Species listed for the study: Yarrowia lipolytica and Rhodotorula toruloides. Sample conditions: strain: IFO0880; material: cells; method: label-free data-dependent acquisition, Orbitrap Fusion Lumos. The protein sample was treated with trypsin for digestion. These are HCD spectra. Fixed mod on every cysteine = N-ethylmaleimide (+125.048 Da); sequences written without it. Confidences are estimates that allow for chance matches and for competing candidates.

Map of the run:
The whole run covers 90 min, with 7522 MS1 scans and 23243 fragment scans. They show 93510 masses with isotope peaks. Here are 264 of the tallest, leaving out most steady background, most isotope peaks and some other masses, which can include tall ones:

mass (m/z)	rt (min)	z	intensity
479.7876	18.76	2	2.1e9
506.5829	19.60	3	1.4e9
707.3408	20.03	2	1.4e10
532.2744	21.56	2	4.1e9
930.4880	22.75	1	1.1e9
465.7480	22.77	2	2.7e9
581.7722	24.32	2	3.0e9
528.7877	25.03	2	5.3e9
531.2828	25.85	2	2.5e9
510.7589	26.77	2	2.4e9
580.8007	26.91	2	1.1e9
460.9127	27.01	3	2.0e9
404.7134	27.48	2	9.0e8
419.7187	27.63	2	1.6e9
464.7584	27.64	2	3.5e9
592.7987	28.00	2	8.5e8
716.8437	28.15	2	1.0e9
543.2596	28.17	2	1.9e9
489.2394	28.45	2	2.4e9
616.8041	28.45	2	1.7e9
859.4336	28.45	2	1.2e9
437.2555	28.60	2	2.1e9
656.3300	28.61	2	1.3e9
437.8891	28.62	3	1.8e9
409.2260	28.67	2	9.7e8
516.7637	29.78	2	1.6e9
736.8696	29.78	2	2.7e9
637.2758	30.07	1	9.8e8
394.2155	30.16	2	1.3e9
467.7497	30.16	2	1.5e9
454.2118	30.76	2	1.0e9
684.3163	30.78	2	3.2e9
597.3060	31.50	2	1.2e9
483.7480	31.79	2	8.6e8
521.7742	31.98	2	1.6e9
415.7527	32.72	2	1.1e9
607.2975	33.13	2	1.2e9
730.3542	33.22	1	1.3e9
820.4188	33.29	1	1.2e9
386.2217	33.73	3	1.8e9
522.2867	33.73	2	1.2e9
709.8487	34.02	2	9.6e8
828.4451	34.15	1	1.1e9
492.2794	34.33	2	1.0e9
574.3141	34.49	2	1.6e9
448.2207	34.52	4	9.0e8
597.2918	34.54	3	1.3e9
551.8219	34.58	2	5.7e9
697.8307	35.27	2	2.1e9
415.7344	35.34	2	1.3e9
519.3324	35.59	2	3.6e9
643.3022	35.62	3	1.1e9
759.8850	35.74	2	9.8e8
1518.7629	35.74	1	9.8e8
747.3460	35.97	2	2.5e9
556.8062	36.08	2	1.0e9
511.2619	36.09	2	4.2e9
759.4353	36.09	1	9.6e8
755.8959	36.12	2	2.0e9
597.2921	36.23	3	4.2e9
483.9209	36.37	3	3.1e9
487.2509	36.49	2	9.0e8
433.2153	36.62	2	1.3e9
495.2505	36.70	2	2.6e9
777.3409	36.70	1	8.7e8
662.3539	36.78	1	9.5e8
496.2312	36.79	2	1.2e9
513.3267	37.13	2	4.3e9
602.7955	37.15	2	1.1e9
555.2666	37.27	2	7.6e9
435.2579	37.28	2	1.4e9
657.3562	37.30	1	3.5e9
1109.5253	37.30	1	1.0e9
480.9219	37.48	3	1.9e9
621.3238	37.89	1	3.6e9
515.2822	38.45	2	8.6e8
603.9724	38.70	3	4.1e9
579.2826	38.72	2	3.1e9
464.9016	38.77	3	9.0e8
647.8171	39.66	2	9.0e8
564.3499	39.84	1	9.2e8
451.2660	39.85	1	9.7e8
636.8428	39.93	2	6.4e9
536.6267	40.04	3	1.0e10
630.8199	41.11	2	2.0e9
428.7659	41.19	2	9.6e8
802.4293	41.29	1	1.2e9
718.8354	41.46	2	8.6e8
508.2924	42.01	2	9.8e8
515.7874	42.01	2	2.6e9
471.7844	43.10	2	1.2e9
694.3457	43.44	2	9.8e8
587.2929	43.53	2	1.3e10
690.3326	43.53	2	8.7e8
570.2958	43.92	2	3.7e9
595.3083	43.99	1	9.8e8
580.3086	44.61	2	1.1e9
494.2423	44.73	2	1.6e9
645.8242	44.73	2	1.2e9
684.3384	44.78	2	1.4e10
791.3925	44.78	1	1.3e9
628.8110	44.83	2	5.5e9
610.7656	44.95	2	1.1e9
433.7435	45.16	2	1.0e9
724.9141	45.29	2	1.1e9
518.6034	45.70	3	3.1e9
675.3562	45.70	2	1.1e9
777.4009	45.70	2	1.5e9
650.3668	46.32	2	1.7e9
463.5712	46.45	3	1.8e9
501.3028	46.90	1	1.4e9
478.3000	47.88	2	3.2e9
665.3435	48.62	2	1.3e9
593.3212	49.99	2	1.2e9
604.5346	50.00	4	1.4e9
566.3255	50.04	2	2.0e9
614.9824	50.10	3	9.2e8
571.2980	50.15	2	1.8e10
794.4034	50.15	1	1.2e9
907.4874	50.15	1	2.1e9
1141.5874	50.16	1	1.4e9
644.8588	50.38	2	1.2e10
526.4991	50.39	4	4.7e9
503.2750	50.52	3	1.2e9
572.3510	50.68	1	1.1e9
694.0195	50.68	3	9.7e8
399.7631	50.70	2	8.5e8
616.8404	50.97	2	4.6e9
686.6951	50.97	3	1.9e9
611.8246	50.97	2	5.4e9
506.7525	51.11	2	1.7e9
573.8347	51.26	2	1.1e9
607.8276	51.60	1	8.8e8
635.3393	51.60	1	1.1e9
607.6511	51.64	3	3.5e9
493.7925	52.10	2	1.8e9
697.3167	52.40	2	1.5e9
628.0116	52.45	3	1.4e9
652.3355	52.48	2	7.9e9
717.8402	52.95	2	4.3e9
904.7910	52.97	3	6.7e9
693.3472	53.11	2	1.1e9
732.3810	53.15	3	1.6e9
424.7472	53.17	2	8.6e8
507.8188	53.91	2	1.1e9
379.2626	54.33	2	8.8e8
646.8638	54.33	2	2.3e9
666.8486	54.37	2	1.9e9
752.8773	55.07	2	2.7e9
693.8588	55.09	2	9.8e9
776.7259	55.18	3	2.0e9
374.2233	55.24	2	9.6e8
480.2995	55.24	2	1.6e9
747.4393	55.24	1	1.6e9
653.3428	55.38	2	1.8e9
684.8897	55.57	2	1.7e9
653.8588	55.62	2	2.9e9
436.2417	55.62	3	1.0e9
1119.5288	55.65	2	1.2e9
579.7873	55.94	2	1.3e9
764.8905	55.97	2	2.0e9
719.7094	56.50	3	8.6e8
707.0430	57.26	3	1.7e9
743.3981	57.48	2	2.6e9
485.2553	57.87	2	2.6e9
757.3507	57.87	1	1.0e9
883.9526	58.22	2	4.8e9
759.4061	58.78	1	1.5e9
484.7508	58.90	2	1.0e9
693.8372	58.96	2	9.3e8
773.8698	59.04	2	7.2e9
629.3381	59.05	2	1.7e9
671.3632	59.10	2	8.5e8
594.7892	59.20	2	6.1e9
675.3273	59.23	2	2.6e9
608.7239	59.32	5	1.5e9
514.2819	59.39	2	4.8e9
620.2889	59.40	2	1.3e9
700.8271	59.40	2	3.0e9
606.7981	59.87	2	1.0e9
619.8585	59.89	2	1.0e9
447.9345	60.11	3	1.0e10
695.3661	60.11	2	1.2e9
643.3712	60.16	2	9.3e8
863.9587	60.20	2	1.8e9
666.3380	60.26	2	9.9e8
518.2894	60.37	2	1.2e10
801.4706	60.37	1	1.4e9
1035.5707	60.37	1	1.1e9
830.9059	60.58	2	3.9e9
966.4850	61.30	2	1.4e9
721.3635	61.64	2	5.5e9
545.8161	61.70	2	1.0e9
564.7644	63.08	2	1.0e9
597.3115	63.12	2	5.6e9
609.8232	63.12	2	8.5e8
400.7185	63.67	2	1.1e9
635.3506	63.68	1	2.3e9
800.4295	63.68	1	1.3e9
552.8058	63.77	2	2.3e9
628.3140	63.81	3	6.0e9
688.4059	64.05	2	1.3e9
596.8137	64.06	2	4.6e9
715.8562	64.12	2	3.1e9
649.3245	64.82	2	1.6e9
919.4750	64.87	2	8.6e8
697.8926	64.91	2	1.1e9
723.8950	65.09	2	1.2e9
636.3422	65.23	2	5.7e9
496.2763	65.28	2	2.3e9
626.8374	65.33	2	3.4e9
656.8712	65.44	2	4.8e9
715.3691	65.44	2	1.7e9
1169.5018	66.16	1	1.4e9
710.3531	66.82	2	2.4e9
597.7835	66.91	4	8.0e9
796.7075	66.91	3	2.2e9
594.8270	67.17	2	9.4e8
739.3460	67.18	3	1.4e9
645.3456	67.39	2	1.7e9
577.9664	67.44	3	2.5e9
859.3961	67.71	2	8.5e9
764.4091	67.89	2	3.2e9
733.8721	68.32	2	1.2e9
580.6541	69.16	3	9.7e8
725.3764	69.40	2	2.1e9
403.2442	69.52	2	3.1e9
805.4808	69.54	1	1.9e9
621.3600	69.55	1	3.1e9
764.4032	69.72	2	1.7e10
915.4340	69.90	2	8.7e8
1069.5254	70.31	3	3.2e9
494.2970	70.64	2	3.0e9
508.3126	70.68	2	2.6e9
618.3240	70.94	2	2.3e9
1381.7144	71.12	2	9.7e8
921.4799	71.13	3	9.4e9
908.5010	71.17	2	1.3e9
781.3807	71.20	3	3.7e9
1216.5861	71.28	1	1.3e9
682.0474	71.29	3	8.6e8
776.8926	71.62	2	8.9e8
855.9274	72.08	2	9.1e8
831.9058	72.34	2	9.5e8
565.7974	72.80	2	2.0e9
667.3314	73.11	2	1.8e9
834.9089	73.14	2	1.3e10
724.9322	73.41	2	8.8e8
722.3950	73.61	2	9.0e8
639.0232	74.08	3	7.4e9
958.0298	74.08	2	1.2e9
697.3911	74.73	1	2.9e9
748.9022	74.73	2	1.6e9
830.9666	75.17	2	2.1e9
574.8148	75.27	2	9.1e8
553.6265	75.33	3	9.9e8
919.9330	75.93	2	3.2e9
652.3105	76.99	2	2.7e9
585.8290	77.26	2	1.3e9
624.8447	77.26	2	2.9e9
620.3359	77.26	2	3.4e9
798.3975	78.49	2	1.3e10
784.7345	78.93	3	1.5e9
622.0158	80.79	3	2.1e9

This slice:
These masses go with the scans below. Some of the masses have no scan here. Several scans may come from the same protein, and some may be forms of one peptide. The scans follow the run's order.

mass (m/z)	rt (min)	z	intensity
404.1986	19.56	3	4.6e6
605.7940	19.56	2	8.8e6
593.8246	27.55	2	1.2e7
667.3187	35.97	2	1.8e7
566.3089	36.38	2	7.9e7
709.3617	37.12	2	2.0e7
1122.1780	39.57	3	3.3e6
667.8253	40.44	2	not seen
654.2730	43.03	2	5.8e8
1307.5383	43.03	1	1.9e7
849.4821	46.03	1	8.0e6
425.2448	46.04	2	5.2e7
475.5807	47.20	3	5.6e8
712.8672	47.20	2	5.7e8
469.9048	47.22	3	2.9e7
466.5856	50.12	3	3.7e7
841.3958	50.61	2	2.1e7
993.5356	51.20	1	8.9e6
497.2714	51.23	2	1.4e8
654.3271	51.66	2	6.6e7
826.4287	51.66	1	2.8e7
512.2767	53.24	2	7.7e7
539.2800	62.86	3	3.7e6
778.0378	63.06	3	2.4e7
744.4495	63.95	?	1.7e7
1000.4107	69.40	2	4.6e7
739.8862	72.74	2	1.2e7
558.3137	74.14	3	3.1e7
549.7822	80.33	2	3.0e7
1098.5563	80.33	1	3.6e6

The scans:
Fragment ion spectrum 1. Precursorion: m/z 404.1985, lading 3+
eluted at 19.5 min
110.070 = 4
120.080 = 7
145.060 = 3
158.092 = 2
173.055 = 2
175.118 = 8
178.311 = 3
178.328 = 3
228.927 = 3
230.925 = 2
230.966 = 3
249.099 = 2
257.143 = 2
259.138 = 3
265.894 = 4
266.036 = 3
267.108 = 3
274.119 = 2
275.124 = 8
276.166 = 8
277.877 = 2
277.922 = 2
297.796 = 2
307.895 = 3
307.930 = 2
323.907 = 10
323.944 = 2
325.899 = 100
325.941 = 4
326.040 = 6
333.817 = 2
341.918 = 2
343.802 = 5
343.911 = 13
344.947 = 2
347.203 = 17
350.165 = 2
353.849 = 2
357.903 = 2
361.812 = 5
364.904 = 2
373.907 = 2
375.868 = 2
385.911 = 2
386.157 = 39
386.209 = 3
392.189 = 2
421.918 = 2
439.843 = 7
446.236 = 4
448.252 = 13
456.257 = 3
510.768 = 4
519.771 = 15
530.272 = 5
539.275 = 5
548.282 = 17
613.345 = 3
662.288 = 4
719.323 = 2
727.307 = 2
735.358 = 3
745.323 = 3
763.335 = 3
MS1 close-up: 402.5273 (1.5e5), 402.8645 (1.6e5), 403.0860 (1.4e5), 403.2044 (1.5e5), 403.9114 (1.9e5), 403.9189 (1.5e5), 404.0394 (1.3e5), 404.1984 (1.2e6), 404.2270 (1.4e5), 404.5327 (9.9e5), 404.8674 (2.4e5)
Annotation: 175.118 y1+, 276.166 y2+, 347.203 y3+, 448.252 y4+, 735.358 y7+, 446.236 y8++, 519.771 y9++, 548.282 y10++, 173.055 b2+, 662.288 b6+, 763.335 b7+, 158.092 y1-NH3+, 259.138 y2-NH3+, 510.768 y9-H2O++, 539.275 y10-H2O++, 745.323 b7-H2O+, 145.060 a2+, 120.080 imm. F
Sequences that fit:
#1 N[+0.9840]GFREGTTATR [high, 99%]
Source protein: Ribosomal protein L37 (FGENESH: predicted gene_1.338, A0A0K3C732)

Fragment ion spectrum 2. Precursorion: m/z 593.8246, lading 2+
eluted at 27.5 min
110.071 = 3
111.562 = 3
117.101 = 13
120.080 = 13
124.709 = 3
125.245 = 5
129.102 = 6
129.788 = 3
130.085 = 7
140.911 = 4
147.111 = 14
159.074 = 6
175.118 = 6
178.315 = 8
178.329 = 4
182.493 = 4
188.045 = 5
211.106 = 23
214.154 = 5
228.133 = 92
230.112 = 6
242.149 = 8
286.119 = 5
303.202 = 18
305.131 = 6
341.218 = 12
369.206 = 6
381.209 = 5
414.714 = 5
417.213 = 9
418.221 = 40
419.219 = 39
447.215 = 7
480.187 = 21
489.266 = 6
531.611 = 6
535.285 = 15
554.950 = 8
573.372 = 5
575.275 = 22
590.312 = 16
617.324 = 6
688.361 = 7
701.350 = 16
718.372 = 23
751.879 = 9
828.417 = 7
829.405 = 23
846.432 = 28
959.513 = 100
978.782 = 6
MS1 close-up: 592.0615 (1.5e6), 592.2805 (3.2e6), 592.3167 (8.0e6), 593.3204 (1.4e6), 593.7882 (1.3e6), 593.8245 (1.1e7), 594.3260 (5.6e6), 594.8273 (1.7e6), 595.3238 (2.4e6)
Annotation: 147.111 y1+, 303.202 y3+, 489.266 y5+, 590.312 y6+, 718.372 y7+, 846.432 y8+, 959.513 y9+, 228.133 b2+, 341.218 b3+, 129.102 y1-H2O+, 130.085 y1-NH3+, 701.350 y7-NH3+, 828.417 y8-H2O+, 829.405 y8-NH3+, 414.714 y8-H2O++, 535.285 y10-H2O++, 211.106 b2-NH3+, 214.154 int QI-CO, 230.112 int QT, 242.149 int QI
Sequences that fit:
#1 VQIQQTADGVK [high, 99%]
Source protein: Phosphatidate cytidylyltransferase (CDS1, A0A2Z6EYW9)

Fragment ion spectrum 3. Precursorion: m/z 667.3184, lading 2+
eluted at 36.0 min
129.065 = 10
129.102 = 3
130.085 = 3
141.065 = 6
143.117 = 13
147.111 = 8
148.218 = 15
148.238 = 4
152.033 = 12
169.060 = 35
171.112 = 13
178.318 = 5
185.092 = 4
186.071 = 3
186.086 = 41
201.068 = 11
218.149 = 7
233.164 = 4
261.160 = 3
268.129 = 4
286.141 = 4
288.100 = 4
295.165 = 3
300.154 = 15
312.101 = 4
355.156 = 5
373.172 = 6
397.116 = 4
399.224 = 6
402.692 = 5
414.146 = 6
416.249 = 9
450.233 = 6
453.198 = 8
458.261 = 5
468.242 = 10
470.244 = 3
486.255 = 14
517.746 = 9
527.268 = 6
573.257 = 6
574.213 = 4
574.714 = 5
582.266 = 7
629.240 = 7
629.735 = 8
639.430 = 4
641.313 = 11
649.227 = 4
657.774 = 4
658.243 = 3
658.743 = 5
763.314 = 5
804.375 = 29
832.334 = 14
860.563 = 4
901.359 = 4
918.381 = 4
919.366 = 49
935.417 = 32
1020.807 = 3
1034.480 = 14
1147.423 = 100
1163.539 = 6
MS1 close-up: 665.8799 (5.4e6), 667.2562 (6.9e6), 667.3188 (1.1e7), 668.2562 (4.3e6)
Annotation: 470.244 y4+, 527.268 y5+, 641.313 y6+, 804.375 y7+, 402.692 y7++, 935.417 y8+, 1034.480 y9+, 517.746 y9++, 1163.539 y10+, 582.266 y10++, 171.112 b2+, 300.154 b3+, 399.224 b4+, 918.381 y8-NH3+, 573.257 y10-H2O++, 143.117 a2+
Sequences that fit:
#1 GLEVMYNGHTGR [high, 99%]
Source protein: DNA-directed RNA polymerase subunit beta (FGENESH: predicted gene_5.606, A0A0K3CF98)

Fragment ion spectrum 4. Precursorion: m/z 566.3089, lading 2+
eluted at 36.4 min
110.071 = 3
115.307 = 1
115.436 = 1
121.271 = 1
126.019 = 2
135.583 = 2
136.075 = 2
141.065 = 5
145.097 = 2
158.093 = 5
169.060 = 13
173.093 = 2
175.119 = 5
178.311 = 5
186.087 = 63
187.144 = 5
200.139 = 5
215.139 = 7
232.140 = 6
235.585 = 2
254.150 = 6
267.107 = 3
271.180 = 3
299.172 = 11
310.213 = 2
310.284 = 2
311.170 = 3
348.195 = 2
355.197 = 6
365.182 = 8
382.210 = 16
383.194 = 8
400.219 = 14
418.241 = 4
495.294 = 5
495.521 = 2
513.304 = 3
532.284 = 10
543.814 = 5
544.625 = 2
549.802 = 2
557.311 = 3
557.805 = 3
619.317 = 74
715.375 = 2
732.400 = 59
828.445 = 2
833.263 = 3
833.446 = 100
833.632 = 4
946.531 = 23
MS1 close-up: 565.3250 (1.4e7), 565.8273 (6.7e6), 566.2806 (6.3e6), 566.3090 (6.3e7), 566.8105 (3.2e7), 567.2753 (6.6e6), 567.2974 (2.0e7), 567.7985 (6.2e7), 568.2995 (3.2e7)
Annotation: 175.119 y1+, 232.140 y2+, 418.241 y4+, 532.284 y5+, 619.317 y6+, 732.400 y7+, 833.446 y8+, 946.531 y9+, 186.087 b2+, 299.172 b3+, 400.219 b4+, 513.304 b5+, 715.375 y7-NH3+, 169.060 b2-NH3+, 382.210 b4-H2O+, 383.194 b4-NH3+, 495.294 b5-H2O+, 158.093 a2+, 271.180 a3+, 187.144 int IT-CO, 215.139 int IT
Sequences that fit:
#1 ANITISNSVGR [high, 99%]
Source protein: non-chaperonin molecular chaperone ATPase (FGENESH: predicted gene_9.267, A0A0K3CKS4)

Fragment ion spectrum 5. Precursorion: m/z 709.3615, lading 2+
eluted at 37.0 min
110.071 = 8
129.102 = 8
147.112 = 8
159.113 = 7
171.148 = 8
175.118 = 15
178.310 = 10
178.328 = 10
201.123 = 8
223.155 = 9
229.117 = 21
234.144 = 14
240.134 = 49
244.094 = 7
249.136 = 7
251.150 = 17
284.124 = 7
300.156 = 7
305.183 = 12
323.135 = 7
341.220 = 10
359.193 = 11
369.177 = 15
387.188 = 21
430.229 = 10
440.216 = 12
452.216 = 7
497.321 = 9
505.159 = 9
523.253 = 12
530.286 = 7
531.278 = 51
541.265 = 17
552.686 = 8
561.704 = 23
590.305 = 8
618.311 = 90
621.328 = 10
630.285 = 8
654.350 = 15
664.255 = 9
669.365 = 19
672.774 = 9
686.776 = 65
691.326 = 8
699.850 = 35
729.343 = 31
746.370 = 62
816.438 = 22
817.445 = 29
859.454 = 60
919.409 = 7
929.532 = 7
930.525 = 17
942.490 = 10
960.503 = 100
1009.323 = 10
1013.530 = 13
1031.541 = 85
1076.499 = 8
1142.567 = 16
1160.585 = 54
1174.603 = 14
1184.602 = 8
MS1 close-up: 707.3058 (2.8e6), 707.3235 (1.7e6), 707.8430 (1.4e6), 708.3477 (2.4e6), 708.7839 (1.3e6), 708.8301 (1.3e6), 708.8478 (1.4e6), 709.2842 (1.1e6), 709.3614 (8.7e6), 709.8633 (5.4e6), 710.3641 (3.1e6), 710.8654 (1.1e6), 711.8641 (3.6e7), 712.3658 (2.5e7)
Annotation: 147.112 y1+, 234.144 y2+, 305.183 y3+, 531.278 y5+, 618.311 y6+, 746.370 y7+, 859.454 y8+, 430.229 y8++, 960.503 y9+, 1031.541 y10+, 1160.585 y11+, 387.188 b4+, 129.102 y1-H2O+, 729.343 y7-NH3+, 942.490 y9-H2O+, 1013.530 y10-H2O+, 1142.567 y11-H2O+, 621.328 y12-H2O++, 240.134 b3-H2O+, 369.177 b4-H2O+, 440.216 b5-H2O+, 541.265 b6-H2O+, 654.350 b7-H2O+, 359.193 a4+, 201.123 int VE-CO, 229.117 int VE, 300.156 int VEA
Sequences that fit:
#1 ASVEATLQSPEASK [high, 99%]
Source protein: non-chaperonin molecular chaperone ATPase (FGENESH: predicted gene_9.267, A0A0K3CKS4)

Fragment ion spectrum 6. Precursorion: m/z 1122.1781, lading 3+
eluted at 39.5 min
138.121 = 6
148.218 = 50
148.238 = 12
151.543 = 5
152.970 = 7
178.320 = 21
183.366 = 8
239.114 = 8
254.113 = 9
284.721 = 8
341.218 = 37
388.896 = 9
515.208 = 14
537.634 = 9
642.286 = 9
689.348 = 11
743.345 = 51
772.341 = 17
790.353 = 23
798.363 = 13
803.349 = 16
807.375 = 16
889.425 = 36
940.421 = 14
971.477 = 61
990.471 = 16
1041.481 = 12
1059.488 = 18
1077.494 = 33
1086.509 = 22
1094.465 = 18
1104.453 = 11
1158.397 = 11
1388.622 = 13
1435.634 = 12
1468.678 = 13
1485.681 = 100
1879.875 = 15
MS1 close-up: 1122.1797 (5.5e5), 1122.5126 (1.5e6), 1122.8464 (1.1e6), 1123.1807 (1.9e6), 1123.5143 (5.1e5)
Annotation: 341.218 y3+, 689.348 y7+, 971.477 y10+, 1086.509 y11+, 1388.622 y14+, 1485.681 y15+, 743.345 y15++, 807.375 y16++, 790.353 b7+, 889.425 b8+, 990.471 b9+, 1077.494 b10+, 1435.634 b14+, 1879.875 b18+, 940.421 b18++, 642.286 y13-H2O++, 1468.678 y15-NH3+, 798.363 y16-H2O++, 772.341 b7-H2O+, 1059.488 b10-H2O+, 803.349 b16-H2O++, 239.114 int TH, 515.208 int PSSQD
Sequences that fit:
#1 SFMTHSVVTSPSSSSTQQPSSQDPNASSSSPPK [fairly high, 90%]
Source protein: DUF3074 domain-containing protein (FGENESH: predicted gene_1.642, A0A0K3CCC2)

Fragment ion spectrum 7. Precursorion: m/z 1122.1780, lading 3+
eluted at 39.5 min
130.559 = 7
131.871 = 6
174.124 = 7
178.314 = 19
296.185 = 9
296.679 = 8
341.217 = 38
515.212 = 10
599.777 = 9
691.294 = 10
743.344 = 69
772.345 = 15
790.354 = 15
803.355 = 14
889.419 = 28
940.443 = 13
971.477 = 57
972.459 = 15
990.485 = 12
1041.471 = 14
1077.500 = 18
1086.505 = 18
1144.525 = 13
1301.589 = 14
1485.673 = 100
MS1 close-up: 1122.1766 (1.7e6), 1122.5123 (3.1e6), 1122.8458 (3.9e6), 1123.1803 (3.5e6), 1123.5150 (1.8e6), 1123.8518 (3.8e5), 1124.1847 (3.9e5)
Same precursor as scan 6 and at about the same time. The peaks in common include that scan's b8+, b9+, b10+, y3+, y10+, y11+, y15+ and y15++.
Annotation: 341.217 y3+, 971.477 y10+, 1086.505 y11+, 1301.589 y13+, 1485.673 y15+, 743.344 y15++, 1144.525 y23++, 691.294 b6+, 790.354 b7+, 889.419 b8+, 990.485 b9+, 1077.500 b10+, 940.443 b18++, 772.345 b7-H2O+, 972.459 b9-H2O+, 803.355 b16-H2O++, 515.212 int PSSQD
Sequences that fit:
#1 SFMTHSVVTSPSSSSTQQPSSQDPNASSSSPPK [fairly high, 90%]
Source protein: DUF3074 domain-containing protein (FGENESH: predicted gene_1.642, A0A0K3CCC2)

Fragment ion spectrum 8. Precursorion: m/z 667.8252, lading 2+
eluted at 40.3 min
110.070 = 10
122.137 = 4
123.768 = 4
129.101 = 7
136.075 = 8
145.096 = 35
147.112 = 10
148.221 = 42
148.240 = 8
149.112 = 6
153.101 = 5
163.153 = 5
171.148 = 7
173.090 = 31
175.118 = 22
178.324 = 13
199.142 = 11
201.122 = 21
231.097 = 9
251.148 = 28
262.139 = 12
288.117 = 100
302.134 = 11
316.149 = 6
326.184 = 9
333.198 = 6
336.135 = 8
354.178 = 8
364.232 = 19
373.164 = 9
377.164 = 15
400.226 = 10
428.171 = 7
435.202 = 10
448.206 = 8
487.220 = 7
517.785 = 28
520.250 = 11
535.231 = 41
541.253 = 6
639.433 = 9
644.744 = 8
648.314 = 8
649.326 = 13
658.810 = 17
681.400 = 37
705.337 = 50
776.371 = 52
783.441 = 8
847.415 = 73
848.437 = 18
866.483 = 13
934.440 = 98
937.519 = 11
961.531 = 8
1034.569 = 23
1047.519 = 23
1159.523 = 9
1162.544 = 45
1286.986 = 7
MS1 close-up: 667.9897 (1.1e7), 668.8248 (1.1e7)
Annotation: 147.112 y1+, 262.139 y2+, 377.164 y3+, 535.231 y5+, 648.314 y6+, 705.337 y7+, 776.371 y8+, 847.415 y9+, 934.440 y10+, 1047.519 y11+, 1162.544 y12+, 173.090 b2+, 288.117 b3+, 129.101 y1-H2O+, 541.253 b6-H2O+, 145.096 a2+, 658.810 p-H2O++, 201.122 int LS, 316.149 int DLS
Sequences that fit:
#1 TADLSAAGISADDK [high, 99%]
Source protein: chitin deacetylase (RHTO0S_06e00980g, A0A061AUN3)

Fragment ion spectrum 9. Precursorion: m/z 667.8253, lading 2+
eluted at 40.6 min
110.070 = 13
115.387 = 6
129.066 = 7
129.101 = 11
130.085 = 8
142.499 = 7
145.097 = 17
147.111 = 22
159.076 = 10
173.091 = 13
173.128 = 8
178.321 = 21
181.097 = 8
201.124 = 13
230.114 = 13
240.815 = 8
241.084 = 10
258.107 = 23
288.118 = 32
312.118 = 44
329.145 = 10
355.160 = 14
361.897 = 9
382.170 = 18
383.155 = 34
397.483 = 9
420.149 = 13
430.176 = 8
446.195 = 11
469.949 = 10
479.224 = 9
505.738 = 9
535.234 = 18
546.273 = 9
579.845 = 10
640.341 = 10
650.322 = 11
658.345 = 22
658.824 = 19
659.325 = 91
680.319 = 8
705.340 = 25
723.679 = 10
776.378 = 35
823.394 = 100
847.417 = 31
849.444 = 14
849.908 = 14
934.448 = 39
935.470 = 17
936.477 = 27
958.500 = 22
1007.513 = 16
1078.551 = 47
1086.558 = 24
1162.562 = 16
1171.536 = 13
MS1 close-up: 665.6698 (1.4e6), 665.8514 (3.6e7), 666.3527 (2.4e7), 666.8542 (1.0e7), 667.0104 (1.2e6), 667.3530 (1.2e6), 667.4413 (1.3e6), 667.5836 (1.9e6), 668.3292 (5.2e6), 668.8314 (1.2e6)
The same precursor as scan 8 and at about the same time. Recurring here: scan 8's b3+, y1+, y5+, y7+, y8+, y9+, y10+ and y12+.
Annotation: 147.111 y1+, 535.234 y5+, 705.340 y7+, 776.378 y8+, 847.417 y9+, 934.448 y10+, 1162.562 y12+, 173.091 b2+, 288.118 b3+, 129.101 y1-H2O+, 130.085 y1-NH3+, 145.097 a2+, 658.824 p-H2O++, 230.114 int SAA
Sequences that fit:
#1 TADLSAAGISADDK [high, 99%]
Source protein: chitin deacetylase (RHTO0S_06e00980g, A0A061AUN3)

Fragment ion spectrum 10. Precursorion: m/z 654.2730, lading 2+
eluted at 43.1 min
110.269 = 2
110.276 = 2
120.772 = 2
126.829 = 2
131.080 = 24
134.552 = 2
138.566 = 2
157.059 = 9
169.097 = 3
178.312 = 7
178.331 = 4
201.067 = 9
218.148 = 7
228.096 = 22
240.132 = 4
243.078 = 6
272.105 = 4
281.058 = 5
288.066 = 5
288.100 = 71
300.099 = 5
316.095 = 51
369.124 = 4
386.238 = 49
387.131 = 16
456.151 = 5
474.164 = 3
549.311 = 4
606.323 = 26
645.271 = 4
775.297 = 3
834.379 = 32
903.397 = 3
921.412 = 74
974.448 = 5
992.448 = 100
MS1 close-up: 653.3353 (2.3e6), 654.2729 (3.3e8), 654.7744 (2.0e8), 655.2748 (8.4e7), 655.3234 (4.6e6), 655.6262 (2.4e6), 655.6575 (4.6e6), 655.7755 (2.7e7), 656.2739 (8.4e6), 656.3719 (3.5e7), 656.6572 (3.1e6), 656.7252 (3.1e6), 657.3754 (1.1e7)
Annotation: 218.148 y2+, 386.238 y4+, 606.323 y6+, 834.379 y7+, 921.412 y8+, 992.448 y9+, 316.095 b2+, 387.131 b3+, 474.164 b4+, 903.397 y8-H2O+, 369.124 b3-H2O+, 456.151 b4-H2O+, 288.100 a2+, 645.271 p-H2O++, 169.097 int PA, 240.132 int PAA, 272.105 int CA-CO, 300.099 int CA
Sequences that fit:
#1 SCASCGYPAAK [high, 99%]
Source protein: Ribosomal protein L37 (FGENESH: predicted gene_1.338, A0A0K3C732)

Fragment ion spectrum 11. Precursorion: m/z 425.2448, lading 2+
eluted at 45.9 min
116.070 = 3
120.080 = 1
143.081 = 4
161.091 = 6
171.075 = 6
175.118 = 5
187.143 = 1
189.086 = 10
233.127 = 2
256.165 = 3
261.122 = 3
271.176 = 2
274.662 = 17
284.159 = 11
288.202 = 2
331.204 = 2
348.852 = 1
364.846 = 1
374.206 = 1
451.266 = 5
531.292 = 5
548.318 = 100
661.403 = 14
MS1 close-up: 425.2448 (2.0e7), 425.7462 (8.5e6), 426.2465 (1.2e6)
Annotation: 175.118 y1+, 288.202 y2+, 451.266 y3+, 548.318 y4+, 274.662 y4++, 661.403 y5+, 331.204 y5++, 189.086 b2+, 271.176 y2-NH3+, 531.292 y4-NH3+, 171.075 b2-H2O+, 284.159 b3-H2O+, 161.091 a2+, 233.127 int PY-CO, 261.122 int PY, 374.206 int IPY
Sequences that fit:
#1 STIPYIR [high, 99%]
Source protein: DNA-directed RNA polymerase subunit beta (FGENESH: predicted gene_5.606, A0A0K3CF98)

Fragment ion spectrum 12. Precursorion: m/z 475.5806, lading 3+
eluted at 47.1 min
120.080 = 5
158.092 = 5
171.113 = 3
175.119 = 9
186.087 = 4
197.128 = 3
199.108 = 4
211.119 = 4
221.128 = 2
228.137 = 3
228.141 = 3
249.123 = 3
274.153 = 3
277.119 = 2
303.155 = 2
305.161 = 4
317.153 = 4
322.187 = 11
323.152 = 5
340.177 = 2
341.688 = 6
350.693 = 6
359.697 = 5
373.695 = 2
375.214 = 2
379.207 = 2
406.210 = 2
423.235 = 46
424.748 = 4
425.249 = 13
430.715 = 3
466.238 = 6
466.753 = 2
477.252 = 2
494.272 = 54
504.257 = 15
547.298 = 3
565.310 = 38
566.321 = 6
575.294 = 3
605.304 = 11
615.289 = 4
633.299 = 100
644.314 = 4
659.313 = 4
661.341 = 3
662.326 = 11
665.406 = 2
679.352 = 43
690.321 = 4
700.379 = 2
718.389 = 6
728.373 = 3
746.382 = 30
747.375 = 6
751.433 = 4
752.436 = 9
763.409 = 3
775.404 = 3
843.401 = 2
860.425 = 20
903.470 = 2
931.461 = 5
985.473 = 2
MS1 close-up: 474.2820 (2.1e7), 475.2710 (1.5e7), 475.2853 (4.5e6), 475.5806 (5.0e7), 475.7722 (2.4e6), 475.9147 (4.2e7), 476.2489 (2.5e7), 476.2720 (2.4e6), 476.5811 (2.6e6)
Annotation: 175.119 y1+, 322.187 y2+, 423.235 y3+, 494.272 y4+, 565.310 y5+, 679.352 y6+, 340.177 y6++, 375.214 b3+, 504.257 b4+, 633.299 b5+, 317.153 b5++, 746.382 b6+, 373.695 b6++, 860.425 b7+, 430.715 b7++, 931.461 b8+, 466.238 b8++, 158.092 y1-NH3+, 305.161 y2-NH3+, 406.210 y3-NH3+, 547.298 y5-H2O+, 274.153 y5-H2O++, 661.341 y6-H2O+, 662.326 y6-NH3+, 775.404 y7-NH3+, 903.470 y8-H2O+, 211.119 b2-NH3+, 615.289 b5-H2O+, 728.373 b6-H2O+, 843.401 b7-NH3+, 985.473 b9-NH3+, 605.304 a5+, 718.389 a6+, 186.087 int NA, 221.128 int TF-CO, 249.123 int TF, 277.119 int FE, 120.080 imm. F
Sequences that fit:
#1 ARFEEINAATFR [high, 99%]
Source protein: non-chaperonin molecular chaperone ATPase (FGENESH: predicted gene_9.267, A0A0K3CKS4)

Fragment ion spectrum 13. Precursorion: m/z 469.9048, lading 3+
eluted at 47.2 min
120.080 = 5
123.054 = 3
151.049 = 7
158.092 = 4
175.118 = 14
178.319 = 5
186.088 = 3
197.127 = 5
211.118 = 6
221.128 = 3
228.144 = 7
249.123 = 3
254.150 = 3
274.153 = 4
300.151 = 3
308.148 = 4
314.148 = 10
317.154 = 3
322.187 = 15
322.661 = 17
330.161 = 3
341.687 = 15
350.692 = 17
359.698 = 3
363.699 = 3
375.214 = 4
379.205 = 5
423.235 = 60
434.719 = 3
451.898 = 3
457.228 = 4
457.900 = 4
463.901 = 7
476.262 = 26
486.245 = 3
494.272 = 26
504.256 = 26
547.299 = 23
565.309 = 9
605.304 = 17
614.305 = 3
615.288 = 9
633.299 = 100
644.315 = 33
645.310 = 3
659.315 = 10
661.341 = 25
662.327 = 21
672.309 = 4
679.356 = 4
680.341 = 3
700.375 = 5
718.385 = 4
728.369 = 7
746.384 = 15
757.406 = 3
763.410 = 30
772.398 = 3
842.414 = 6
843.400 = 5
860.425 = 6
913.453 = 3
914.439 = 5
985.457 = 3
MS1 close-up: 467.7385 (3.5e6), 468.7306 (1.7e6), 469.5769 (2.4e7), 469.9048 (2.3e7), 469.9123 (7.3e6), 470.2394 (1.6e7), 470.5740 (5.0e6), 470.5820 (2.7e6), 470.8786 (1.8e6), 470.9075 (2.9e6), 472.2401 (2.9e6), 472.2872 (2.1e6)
Against scan 12, the neutral mass is about 17.03 Da lighter. The peaks in common include scan 12's b5+, b5++, b6+, y1+, y2+, y3+, y4+ and y5+. Shifted by that mass: that scan's b7+ to 843.400, b8+ to 914.439, y6+ to 662.327.
Annotation: 175.118 y1+, 322.187 y2+, 423.235 y3+, 494.272 y4+, 565.309 y5+, 662.327 y6+, 228.144 b2+, 375.214 b3+, 504.256 b4+, 633.299 b5+, 317.154 b5++, 746.384 b6+, 843.400 b7+, 914.439 b8+, 158.092 y1-NH3+, 476.262 y4-H2O+, 547.299 y5-H2O+, 274.153 y5-H2O++, 644.315 y6-H2O+, 322.661 y6-H2O++, 757.406 y7-H2O+, 379.205 y7-H2O++, 211.118 b2-NH3+, 486.245 b4-H2O+, 615.288 b5-H2O+, 308.148 b5-H2O++, 728.369 b6-H2O+, 605.304 a5+, 718.385 a6+, 463.901 p-H2O+++, 221.128 int TF-CO, 249.123 int TF, 120.080 imm. F
Sequences that fit:
#1 ARFEEIN[-17.0265]AATFR [medium, 75%]
Source protein: non-chaperonin molecular chaperone ATPase (FGENESH: predicted gene_9.267, A0A0K3CKS4), if the peptide is right

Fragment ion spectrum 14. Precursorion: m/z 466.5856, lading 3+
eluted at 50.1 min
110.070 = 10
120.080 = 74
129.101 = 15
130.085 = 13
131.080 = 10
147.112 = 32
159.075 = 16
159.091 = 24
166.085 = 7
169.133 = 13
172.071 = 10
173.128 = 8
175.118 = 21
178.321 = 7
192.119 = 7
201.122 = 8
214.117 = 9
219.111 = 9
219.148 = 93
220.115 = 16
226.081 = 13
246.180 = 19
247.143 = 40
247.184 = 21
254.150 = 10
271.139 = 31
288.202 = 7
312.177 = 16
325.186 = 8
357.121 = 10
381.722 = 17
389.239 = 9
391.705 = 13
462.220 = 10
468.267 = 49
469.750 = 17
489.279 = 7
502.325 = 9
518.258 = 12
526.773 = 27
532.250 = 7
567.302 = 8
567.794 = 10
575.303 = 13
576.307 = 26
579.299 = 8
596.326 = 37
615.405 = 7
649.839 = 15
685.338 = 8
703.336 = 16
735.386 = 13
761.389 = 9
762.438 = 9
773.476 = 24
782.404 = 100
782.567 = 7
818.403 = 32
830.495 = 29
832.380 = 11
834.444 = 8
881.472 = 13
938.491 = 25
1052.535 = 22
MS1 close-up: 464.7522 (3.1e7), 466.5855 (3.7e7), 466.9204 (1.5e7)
Annotation: 175.118 y1+, 312.177 y2+, 468.267 y4+, 596.326 y5+, 782.404 y6+, 391.705 y6++, 881.472 y7+, 938.491 y8+, 469.750 y8++, 1052.535 y9+, 526.773 y9++, 576.307 y10++, 649.839 y11++, 247.143 b2+, 579.299 y5-NH3+, 518.258 y9-NH3++, 567.794 y10-NH3++, 219.148 a2+, 172.071 int NG, 214.117 int VN, 271.139 int VNG, 110.070 imm. H, 120.080 imm. F, 159.091 imm. W
Sequences that fit:
#1 VFVNGVWQGVHR [high, 99%]
Source protein: DNA-directed RNA polymerase subunit beta (FGENESH: predicted gene_5.606, A0A0K3CF98)

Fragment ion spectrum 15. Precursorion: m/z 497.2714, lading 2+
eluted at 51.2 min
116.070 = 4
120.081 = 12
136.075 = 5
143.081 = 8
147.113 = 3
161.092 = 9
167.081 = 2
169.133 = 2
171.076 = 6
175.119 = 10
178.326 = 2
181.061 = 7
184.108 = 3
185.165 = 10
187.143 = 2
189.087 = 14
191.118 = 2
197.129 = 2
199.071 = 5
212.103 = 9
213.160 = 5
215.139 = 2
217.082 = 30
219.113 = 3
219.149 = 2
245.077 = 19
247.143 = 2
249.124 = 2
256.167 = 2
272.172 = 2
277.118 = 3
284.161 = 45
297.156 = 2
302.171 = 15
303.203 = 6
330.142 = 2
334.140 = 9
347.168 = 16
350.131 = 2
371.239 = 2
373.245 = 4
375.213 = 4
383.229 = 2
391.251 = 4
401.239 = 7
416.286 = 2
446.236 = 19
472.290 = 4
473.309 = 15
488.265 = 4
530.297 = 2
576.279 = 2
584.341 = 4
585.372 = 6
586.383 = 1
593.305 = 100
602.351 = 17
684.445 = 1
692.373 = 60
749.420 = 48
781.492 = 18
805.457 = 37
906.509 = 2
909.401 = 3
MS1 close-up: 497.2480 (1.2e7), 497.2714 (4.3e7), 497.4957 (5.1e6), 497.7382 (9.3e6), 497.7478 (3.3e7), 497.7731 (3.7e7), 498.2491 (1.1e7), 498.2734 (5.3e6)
Annotation: 175.119 y1+, 347.168 y3+, 446.236 y4+, 593.305 y5+, 297.156 y5++, 692.373 y6+, 805.457 y7+, 906.509 y8+, 189.087 b2+, 302.171 b3+, 401.239 b4+, 330.142 y3-NH3+, 576.279 y5-NH3+, 171.076 b2-H2O+, 284.161 b3-H2O+, 383.229 b4-H2O+, 530.297 b5-H2O+, 161.092 a2+, 373.245 a4+, 488.265 p-H2O++, 185.165 int LV-CO, 187.143 int TL-CO, 197.129 int TL-H2O, 213.160 int LV, 215.139 int TL, 219.149 int VF-CO, 247.143 int VF, 120.081 imm. F
Sequences that fit:
#1 STLVFVGDR [high, 99%]
Source protein: BY PROTMAP: gi|342321575|gb|EGU13508.1| Thioredoxin-like protein 5 [Rhodotorula glutinis ATCC 204091] (FGENESH: predicted gene_8.179, A0A0K3CHP2)
Likely co-fragmented peptide: DEFEGLGVK/2 at m/z 497.25, with 147.113 y1+, 245.077 b2+, 303.203 y3+, 416.286 y4+, 473.309 y5+, 602.351 y6+, 749.420 y7+

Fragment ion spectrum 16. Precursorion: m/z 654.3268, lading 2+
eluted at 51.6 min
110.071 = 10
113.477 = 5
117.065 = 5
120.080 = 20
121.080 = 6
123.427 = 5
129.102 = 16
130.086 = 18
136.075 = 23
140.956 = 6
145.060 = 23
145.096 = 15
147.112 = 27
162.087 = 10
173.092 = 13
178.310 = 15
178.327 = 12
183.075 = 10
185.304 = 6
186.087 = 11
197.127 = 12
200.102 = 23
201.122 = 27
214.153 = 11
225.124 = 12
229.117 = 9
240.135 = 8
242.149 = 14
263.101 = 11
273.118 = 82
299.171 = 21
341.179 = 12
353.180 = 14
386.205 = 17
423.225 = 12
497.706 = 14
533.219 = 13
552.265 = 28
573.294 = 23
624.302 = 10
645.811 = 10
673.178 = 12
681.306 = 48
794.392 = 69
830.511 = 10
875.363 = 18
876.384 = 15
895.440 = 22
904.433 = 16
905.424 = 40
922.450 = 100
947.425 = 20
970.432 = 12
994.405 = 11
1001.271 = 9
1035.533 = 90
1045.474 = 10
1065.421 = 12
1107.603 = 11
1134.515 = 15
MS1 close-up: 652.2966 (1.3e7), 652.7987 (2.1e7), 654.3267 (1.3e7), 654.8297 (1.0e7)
Annotation: 147.112 y1+, 423.225 y3+, 552.265 y4+, 681.306 y5+, 794.392 y6+, 922.450 y7+, 1035.533 y8+, 145.060 b2+, 273.118 b3+, 386.205 b4+, 129.102 y1-H2O+, 130.086 y1-NH3+, 904.433 y7-H2O+, 905.424 y7-NH3+, 573.294 y9-H2O++, 117.065 a2+, 645.811 p-NH3++, 186.087 int GQ, 214.153 int QI-CO, 242.149 int QI, 299.171 int GQI, 120.080 imm. F
Sequences that fit:
#1 SGQIQLEEFEK [high, 99%]
Source protein: DNA-directed RNA polymerase subunit beta (FGENESH: predicted gene_5.606, A0A0K3CF98)

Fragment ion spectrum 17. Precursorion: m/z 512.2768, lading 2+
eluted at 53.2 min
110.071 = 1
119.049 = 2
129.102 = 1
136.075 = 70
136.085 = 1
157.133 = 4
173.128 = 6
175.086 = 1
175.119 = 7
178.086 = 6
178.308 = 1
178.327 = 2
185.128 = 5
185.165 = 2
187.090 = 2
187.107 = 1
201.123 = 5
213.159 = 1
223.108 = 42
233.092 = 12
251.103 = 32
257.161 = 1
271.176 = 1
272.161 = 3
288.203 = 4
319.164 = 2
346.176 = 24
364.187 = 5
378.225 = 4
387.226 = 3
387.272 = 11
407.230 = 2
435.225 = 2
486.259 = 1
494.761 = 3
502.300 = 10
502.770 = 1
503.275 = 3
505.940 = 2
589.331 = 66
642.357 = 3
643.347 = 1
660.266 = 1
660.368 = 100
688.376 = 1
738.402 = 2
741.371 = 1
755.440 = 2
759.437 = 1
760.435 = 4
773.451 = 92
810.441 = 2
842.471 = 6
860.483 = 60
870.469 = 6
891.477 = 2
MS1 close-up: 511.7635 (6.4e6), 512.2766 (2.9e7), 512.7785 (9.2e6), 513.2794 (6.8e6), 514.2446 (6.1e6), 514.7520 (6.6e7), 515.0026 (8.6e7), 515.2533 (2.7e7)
Annotation: 175.119 y1+, 288.203 y2+, 387.272 y3+, 502.300 y4+, 589.331 y5+, 660.368 y6+, 773.451 y7+, 387.226 y7++, 860.483 y8+, 251.103 b2+, 364.187 b3+, 435.225 b4+, 271.176 y2-NH3+, 642.357 y6-H2O+, 643.347 y6-NH3+, 755.440 y7-H2O+, 378.225 y7-H2O++, 842.471 y8-H2O+, 233.092 b2-H2O+, 346.176 b3-H2O+, 223.108 a2+, 407.230 a4+, 503.275 p-H2O++, 157.133 int LA-CO, 173.128 int SL-CO, 185.128 int LA, 185.165 int VL-CO, 201.123 int SL, 213.159 int VL, 272.161 int SLA, 136.075 imm. Y
Sequences that fit:
#1 YSLASDVLR [high, 99%]
Source protein: Brix domain-domain containing protein (AAT19DRAFT_13673, A0A2T0AC85)

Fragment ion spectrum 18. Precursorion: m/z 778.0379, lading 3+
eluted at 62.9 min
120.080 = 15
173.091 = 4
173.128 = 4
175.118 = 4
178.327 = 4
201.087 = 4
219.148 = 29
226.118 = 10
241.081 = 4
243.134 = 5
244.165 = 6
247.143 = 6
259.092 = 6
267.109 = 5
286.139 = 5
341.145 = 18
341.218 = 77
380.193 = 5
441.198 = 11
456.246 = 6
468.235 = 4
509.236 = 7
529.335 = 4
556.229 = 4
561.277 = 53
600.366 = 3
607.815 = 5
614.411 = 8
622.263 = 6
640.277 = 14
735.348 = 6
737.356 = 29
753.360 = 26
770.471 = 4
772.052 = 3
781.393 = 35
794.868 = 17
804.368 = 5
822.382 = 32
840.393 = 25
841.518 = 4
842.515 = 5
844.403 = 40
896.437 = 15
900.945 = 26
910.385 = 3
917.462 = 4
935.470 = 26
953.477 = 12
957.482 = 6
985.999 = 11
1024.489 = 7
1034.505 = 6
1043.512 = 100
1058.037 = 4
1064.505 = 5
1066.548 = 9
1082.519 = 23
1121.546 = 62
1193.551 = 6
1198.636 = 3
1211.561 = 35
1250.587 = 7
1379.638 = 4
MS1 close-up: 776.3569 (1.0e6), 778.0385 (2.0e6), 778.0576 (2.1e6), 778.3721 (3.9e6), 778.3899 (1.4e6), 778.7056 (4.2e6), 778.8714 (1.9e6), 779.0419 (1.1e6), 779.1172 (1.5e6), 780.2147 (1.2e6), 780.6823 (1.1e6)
Annotation: 244.165 y2+, 341.218 y3+, 456.246 y4+, 896.437 y8+, 1024.489 y9+, 1121.546 y10+, 561.277 y10++, 1250.587 y11+, 1379.638 y12+, 267.109 b2+, 380.193 b3+, 509.236 b4+, 640.277 b5+, 753.360 b6+, 840.393 b7+, 953.477 b8+, 1082.519 b9+, 1211.561 b10+, 622.263 b5-H2O+, 735.348 b6-H2O+, 822.382 b7-H2O+, 935.470 b8-H2O+, 468.235 b8-H2O++, 1064.505 b9-H2O+, 1193.551 b10-H2O+, 226.118 int PQ, 241.081 int EE-H2O, 243.134 int IE, 259.092 int EE, 341.145 int PQD, 441.198 int DPEV
Sequences that fit:
#1 EHIEMLSIEEPQDPEVDPPK [high, 99%]
Source protein: DNA-directed RNA polymerase subunit beta (FGENESH: predicted gene_5.606, A0A0K3CF98)

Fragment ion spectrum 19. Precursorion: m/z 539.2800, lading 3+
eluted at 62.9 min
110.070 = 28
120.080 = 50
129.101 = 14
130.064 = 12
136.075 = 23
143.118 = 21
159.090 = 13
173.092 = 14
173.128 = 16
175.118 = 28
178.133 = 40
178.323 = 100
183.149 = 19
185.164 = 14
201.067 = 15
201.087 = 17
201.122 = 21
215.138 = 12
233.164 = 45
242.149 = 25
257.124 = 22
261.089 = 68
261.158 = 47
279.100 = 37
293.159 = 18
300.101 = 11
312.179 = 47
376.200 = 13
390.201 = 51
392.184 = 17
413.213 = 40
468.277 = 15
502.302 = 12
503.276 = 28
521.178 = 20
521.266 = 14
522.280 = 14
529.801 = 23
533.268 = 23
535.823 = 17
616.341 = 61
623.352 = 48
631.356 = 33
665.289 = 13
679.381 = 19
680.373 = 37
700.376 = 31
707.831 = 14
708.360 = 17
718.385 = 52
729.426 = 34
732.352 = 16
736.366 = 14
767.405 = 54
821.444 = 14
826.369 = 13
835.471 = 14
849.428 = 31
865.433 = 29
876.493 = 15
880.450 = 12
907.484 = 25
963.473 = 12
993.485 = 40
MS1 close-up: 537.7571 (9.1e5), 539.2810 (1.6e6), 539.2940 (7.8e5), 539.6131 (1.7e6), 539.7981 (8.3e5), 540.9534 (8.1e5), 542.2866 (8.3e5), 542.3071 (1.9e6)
Annotation: 257.124 y2+, 413.213 y4+, 623.352 y6+, 312.179 y6++, 680.373 y7+, 767.405 y8+, 631.356 b5+, 718.385 b6+, 849.428 b7+, 993.485 b9+, 700.376 b6-H2O+, 110.070 imm. H, 120.080 imm. F
Sequences that fit:
#1 LRDFVSMSGPLGVTH [high, 99%]
Source protein: Brix domain-domain containing protein (AAT19DRAFT_13673, A0A2T0AC85)

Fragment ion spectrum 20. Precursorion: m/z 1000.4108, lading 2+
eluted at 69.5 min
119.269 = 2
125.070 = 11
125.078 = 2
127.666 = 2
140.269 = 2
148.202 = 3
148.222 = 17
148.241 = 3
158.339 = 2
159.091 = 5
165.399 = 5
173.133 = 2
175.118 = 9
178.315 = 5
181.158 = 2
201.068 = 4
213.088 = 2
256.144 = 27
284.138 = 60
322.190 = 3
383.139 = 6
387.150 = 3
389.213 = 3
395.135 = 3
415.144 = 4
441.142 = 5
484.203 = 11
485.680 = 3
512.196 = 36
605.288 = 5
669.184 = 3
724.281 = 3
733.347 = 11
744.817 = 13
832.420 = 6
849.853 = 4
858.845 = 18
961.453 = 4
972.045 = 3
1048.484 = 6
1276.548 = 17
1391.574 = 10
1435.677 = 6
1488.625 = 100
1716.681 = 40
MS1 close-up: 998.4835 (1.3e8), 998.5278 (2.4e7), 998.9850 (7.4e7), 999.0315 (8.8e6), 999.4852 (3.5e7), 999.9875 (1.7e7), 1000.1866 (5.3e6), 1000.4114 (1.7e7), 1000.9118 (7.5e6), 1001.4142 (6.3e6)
Annotation: 175.118 y1+, 389.213 y3+, 605.288 y5+, 733.347 y6+, 832.420 y7+, 961.453 y8+, 1048.484 y9+, 1276.548 y10+, 1391.574 y11+, 1488.625 y12+, 744.817 y12++, 1716.681 y13+, 858.845 y13++, 284.138 b2+, 512.196 b3+, 724.281 b5+, 256.144 a2+, 484.203 a3+, 213.088 int PD, 387.150 int WC-CO, 415.144 int WC, 441.142 int CPD, 159.091 imm. W
Sequences that fit:
#1 PWCPDCSEVQSEVDR [high, 99%]
Source protein: BY PROTMAP: gi|342321575|gb|EGU13508.1| Thioredoxin-like protein 5 [Rhodotorula glutinis ATCC 204091] (FGENESH: predicted gene_8.179, A0A0K3CHP2)

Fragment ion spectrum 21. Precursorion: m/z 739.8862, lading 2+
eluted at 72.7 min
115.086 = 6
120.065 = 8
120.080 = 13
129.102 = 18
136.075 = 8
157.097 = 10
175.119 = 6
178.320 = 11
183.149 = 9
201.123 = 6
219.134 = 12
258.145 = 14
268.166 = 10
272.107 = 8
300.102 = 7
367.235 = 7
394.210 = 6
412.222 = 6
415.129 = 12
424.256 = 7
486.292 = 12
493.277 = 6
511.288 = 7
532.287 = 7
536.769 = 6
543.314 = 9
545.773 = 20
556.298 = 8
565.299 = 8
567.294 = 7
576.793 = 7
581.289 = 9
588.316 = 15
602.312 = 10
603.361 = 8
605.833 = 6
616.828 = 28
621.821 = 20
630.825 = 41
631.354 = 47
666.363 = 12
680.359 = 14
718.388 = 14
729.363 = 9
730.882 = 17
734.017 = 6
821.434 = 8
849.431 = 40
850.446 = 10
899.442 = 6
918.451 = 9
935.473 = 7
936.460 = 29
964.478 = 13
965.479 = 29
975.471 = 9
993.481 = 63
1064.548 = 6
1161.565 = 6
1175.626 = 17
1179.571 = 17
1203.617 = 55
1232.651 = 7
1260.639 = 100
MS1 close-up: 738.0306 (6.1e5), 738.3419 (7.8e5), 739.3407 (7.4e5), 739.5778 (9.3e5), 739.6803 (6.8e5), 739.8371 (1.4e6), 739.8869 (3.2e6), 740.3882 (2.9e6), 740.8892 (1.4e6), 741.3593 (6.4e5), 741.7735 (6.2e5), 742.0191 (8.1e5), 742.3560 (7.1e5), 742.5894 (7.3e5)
Against scan 19, the neutral mass is about 137.06 Da lighter. The peaks in common include scan 19's b5+, b6+, b7+ and b9+. Shifted by that mass: scan 19's y2+ to 120.065 (y1+ here), y6+ to 486.292 (y5+ here), y7+ to 543.314 (y6+ here).
Annotation: 120.065 y1+, 219.134 y2+, 486.292 y5+, 543.314 y6+, 532.287 b4+, 631.354 b5+, 718.388 b6+, 849.431 b7+, 936.460 b8+, 993.481 b9+, 545.773 b10++, 1203.617 b11+, 602.312 b11++, 1260.639 b12+, 630.825 b12++, 680.359 b13++, 201.123 y2-H2O+, 258.145 y3-H2O+, 918.451 b8-H2O+, 975.471 b9-H2O+, 536.769 b10-H2O++, 621.821 b12-H2O++, 603.361 a5+, 821.434 a7+, 1175.626 a11+, 1232.651 a12+, 730.882 p-H2O++, 129.102 int GV-CO, 157.097 int GV, 268.166 int GPL, 367.235 int PLGV, 120.080 imm. F
Sequences that fit:
#1 LRDFVSMSGPLGVT [high, 99%]
Source protein: Brix domain-domain containing protein (AAT19DRAFT_13673, A0A2T0AC85)

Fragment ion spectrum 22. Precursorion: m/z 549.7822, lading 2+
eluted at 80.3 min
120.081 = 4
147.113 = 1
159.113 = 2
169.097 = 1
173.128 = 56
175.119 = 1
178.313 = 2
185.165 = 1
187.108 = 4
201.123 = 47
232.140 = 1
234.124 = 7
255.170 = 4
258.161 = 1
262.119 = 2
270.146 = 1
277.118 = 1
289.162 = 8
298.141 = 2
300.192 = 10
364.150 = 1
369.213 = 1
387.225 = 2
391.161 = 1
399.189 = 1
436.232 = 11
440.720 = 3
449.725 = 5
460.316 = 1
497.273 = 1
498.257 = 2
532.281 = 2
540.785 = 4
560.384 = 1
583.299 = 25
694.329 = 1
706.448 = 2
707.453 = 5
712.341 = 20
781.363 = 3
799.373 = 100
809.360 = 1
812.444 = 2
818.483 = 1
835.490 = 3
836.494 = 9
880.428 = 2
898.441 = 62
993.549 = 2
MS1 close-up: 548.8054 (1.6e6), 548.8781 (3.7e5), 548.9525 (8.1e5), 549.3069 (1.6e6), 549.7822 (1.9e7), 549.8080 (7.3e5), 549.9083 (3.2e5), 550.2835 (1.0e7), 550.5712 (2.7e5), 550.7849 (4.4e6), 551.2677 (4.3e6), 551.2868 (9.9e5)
Annotation: 175.119 y1+, 232.140 y2+, 289.162 y3+, 436.232 y4+, 583.299 y5+, 712.341 y6+, 799.373 y7+, 898.441 y8+, 449.725 y8++, 201.123 b2+, 300.192 b3+, 387.225 b4+, 694.329 y6-H2O+, 781.363 y7-H2O+, 880.428 y8-H2O+, 440.720 y8-H2O++, 369.213 b4-H2O+, 498.257 b5-H2O+, 173.128 a2+, 159.113 int VS-CO, 169.097 int VS-H2O, 187.108 int VS, 262.119 int FGG, 277.118 int EF, 364.150 int SEF, 120.081 imm. F
Sequences that fit:
#1 SLVSEFFGGR [high, 99%]
Source protein: non-chaperonin molecular chaperone ATPase (FGENESH: predicted gene_9.267, A0A0K3CKS4)

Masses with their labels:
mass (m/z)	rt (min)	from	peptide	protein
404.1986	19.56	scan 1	N[+0.9840]GFREGTTATR	Ribosomal protein L37 (A0A0K3C732)
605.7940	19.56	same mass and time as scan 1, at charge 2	N[+0.9840]GFREGTTATR	Ribosomal protein L37 (A0A0K3C732)
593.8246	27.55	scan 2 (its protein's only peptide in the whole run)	VQIQQTADGVK	CDS1 (rests on one peptide)
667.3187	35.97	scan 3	GLEVMYNGHTGR	DNA-directed RNA polymerase subunit beta (A0A0K3CF98)
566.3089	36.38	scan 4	ANITISNSVGR	non-chaperonin molecular chaperone ATPase (A0A0K3CKS4)
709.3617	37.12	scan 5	ASVEATLQSPEASK	non-chaperonin molecular chaperone ATPase (A0A0K3CKS4)
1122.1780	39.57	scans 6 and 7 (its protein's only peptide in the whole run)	SFMTHSVVTSPSSSSTQQPSSQDPNASSSSPPK	DUF3074 domain-containing protein (A0A0K3CCC2) (rests on one peptide)
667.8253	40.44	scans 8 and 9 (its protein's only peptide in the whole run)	TADLSAAGISADDK	chitin deacetylase (A0A061AUN3) (rests on one peptide)
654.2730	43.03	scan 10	SCASCGYPAAK	Ribosomal protein L37 (A0A0K3C732)
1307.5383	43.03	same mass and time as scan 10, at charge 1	SCASCGYPAAK	Ribosomal protein L37 (A0A0K3C732)
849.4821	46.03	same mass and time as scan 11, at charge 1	STIPYIR	DNA-directed RNA polymerase subunit beta (A0A0K3CF98)
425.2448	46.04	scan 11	STIPYIR	DNA-directed RNA polymerase subunit beta (A0A0K3CF98)
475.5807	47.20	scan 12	ARFEEINAATFR	non-chaperonin molecular chaperone ATPase (A0A0K3CKS4)
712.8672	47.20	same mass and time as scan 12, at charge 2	ARFEEINAATFR	non-chaperonin molecular chaperone ATPase (A0A0K3CKS4)
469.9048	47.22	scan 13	ARFEEIN[-17.0265]AATFR (uncertain)	non-chaperonin molecular chaperone ATPase (A0A0K3CKS4), if the peptide is right
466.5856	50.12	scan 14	VFVNGVWQGVHR	DNA-directed RNA polymerase subunit beta (A0A0K3CF98)
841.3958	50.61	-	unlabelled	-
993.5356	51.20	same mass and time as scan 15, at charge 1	STLVFVGDR	BY PROTMAP: gi|342321575|gb|EGU13508.1| Thioredoxin-like protein 5 [Rhodotorula glutinis ATCC 204091] (A0A0K3CHP2)
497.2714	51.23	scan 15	STLVFVGDR	BY PROTMAP: gi|342321575|gb|EGU13508.1| Thioredoxin-like protein 5 [Rhodotorula glutinis ATCC 204091] (A0A0K3CHP2)
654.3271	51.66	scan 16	SGQIQLEEFEK	DNA-directed RNA polymerase subunit beta (A0A0K3CF98)
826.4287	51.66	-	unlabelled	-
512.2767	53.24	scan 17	YSLASDVLR	Brix domain-domain containing protein (A0A2T0AC85)
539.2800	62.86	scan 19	LRDFVSMSGPLGVTH	Brix domain-domain containing protein (A0A2T0AC85)
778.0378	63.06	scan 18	EHIEMLSIEEPQDPEVDPPK	DNA-directed RNA polymerase subunit beta (A0A0K3CF98)
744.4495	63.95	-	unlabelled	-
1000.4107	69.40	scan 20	PWCPDCSEVQSEVDR	BY PROTMAP: gi|342321575|gb|EGU13508.1| Thioredoxin-like protein 5 [Rhodotorula glutinis ATCC 204091] (A0A0K3CHP2)
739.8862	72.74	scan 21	LRDFVSMSGPLGVT	Brix domain-domain containing protein (A0A2T0AC85)
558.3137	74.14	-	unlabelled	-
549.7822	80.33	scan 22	SLVSEFFGGR	non-chaperonin molecular chaperone ATPase (A0A0K3CKS4)
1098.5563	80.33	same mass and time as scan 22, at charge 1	SLVSEFFGGR	non-chaperonin molecular chaperone ATPase (A0A0K3CKS4)

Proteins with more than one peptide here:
- Scans 1 and 10: 2 peptides of Ribosomal protein L37 (FGENESH: predicted gene_1.338, A0A0K3C732). These scans cover residues 37-47 and 80-90 of its 95 residues.
- Scans 3, 11, 14, 16 and 18: 5 peptides of DNA-directed RNA polymerase subunit beta (FGENESH: predicted gene_5.606, A0A0K3CF98). These scans cover residues 296-302, 604-615, 674-693, 888-898 and 1090-1101 of its 1254 residues.
- Scans 4, 5, 12 and 22: 4 peptides of non-chaperonin molecular chaperone ATPase (FGENESH: predicted gene_9.267, A0A0K3CKS4). These scans cover residues 320-331, 368-377, 519-529 and 567-580 of its 629 residues. Scan 13 may belong here too.
- Scans 15 and 20: 2 peptides of BY PROTMAP: gi|342321575|gb|EGU13508.1| Thioredoxin-like protein 5 [Rhodotorula glutinis ATCC 204091] (FGENESH: predicted gene_8.179, A0A0K3CHP2). These scans cover residues 43-57 and 64-72 of its 131 residues.
- Scans 17, 19 and 21: 3 peptides of Brix domain-domain containing protein (AAT19DRAFT_13673, A0A2T0AC85). These scans cover residues 70-84 and 147-155 of its 667 residues.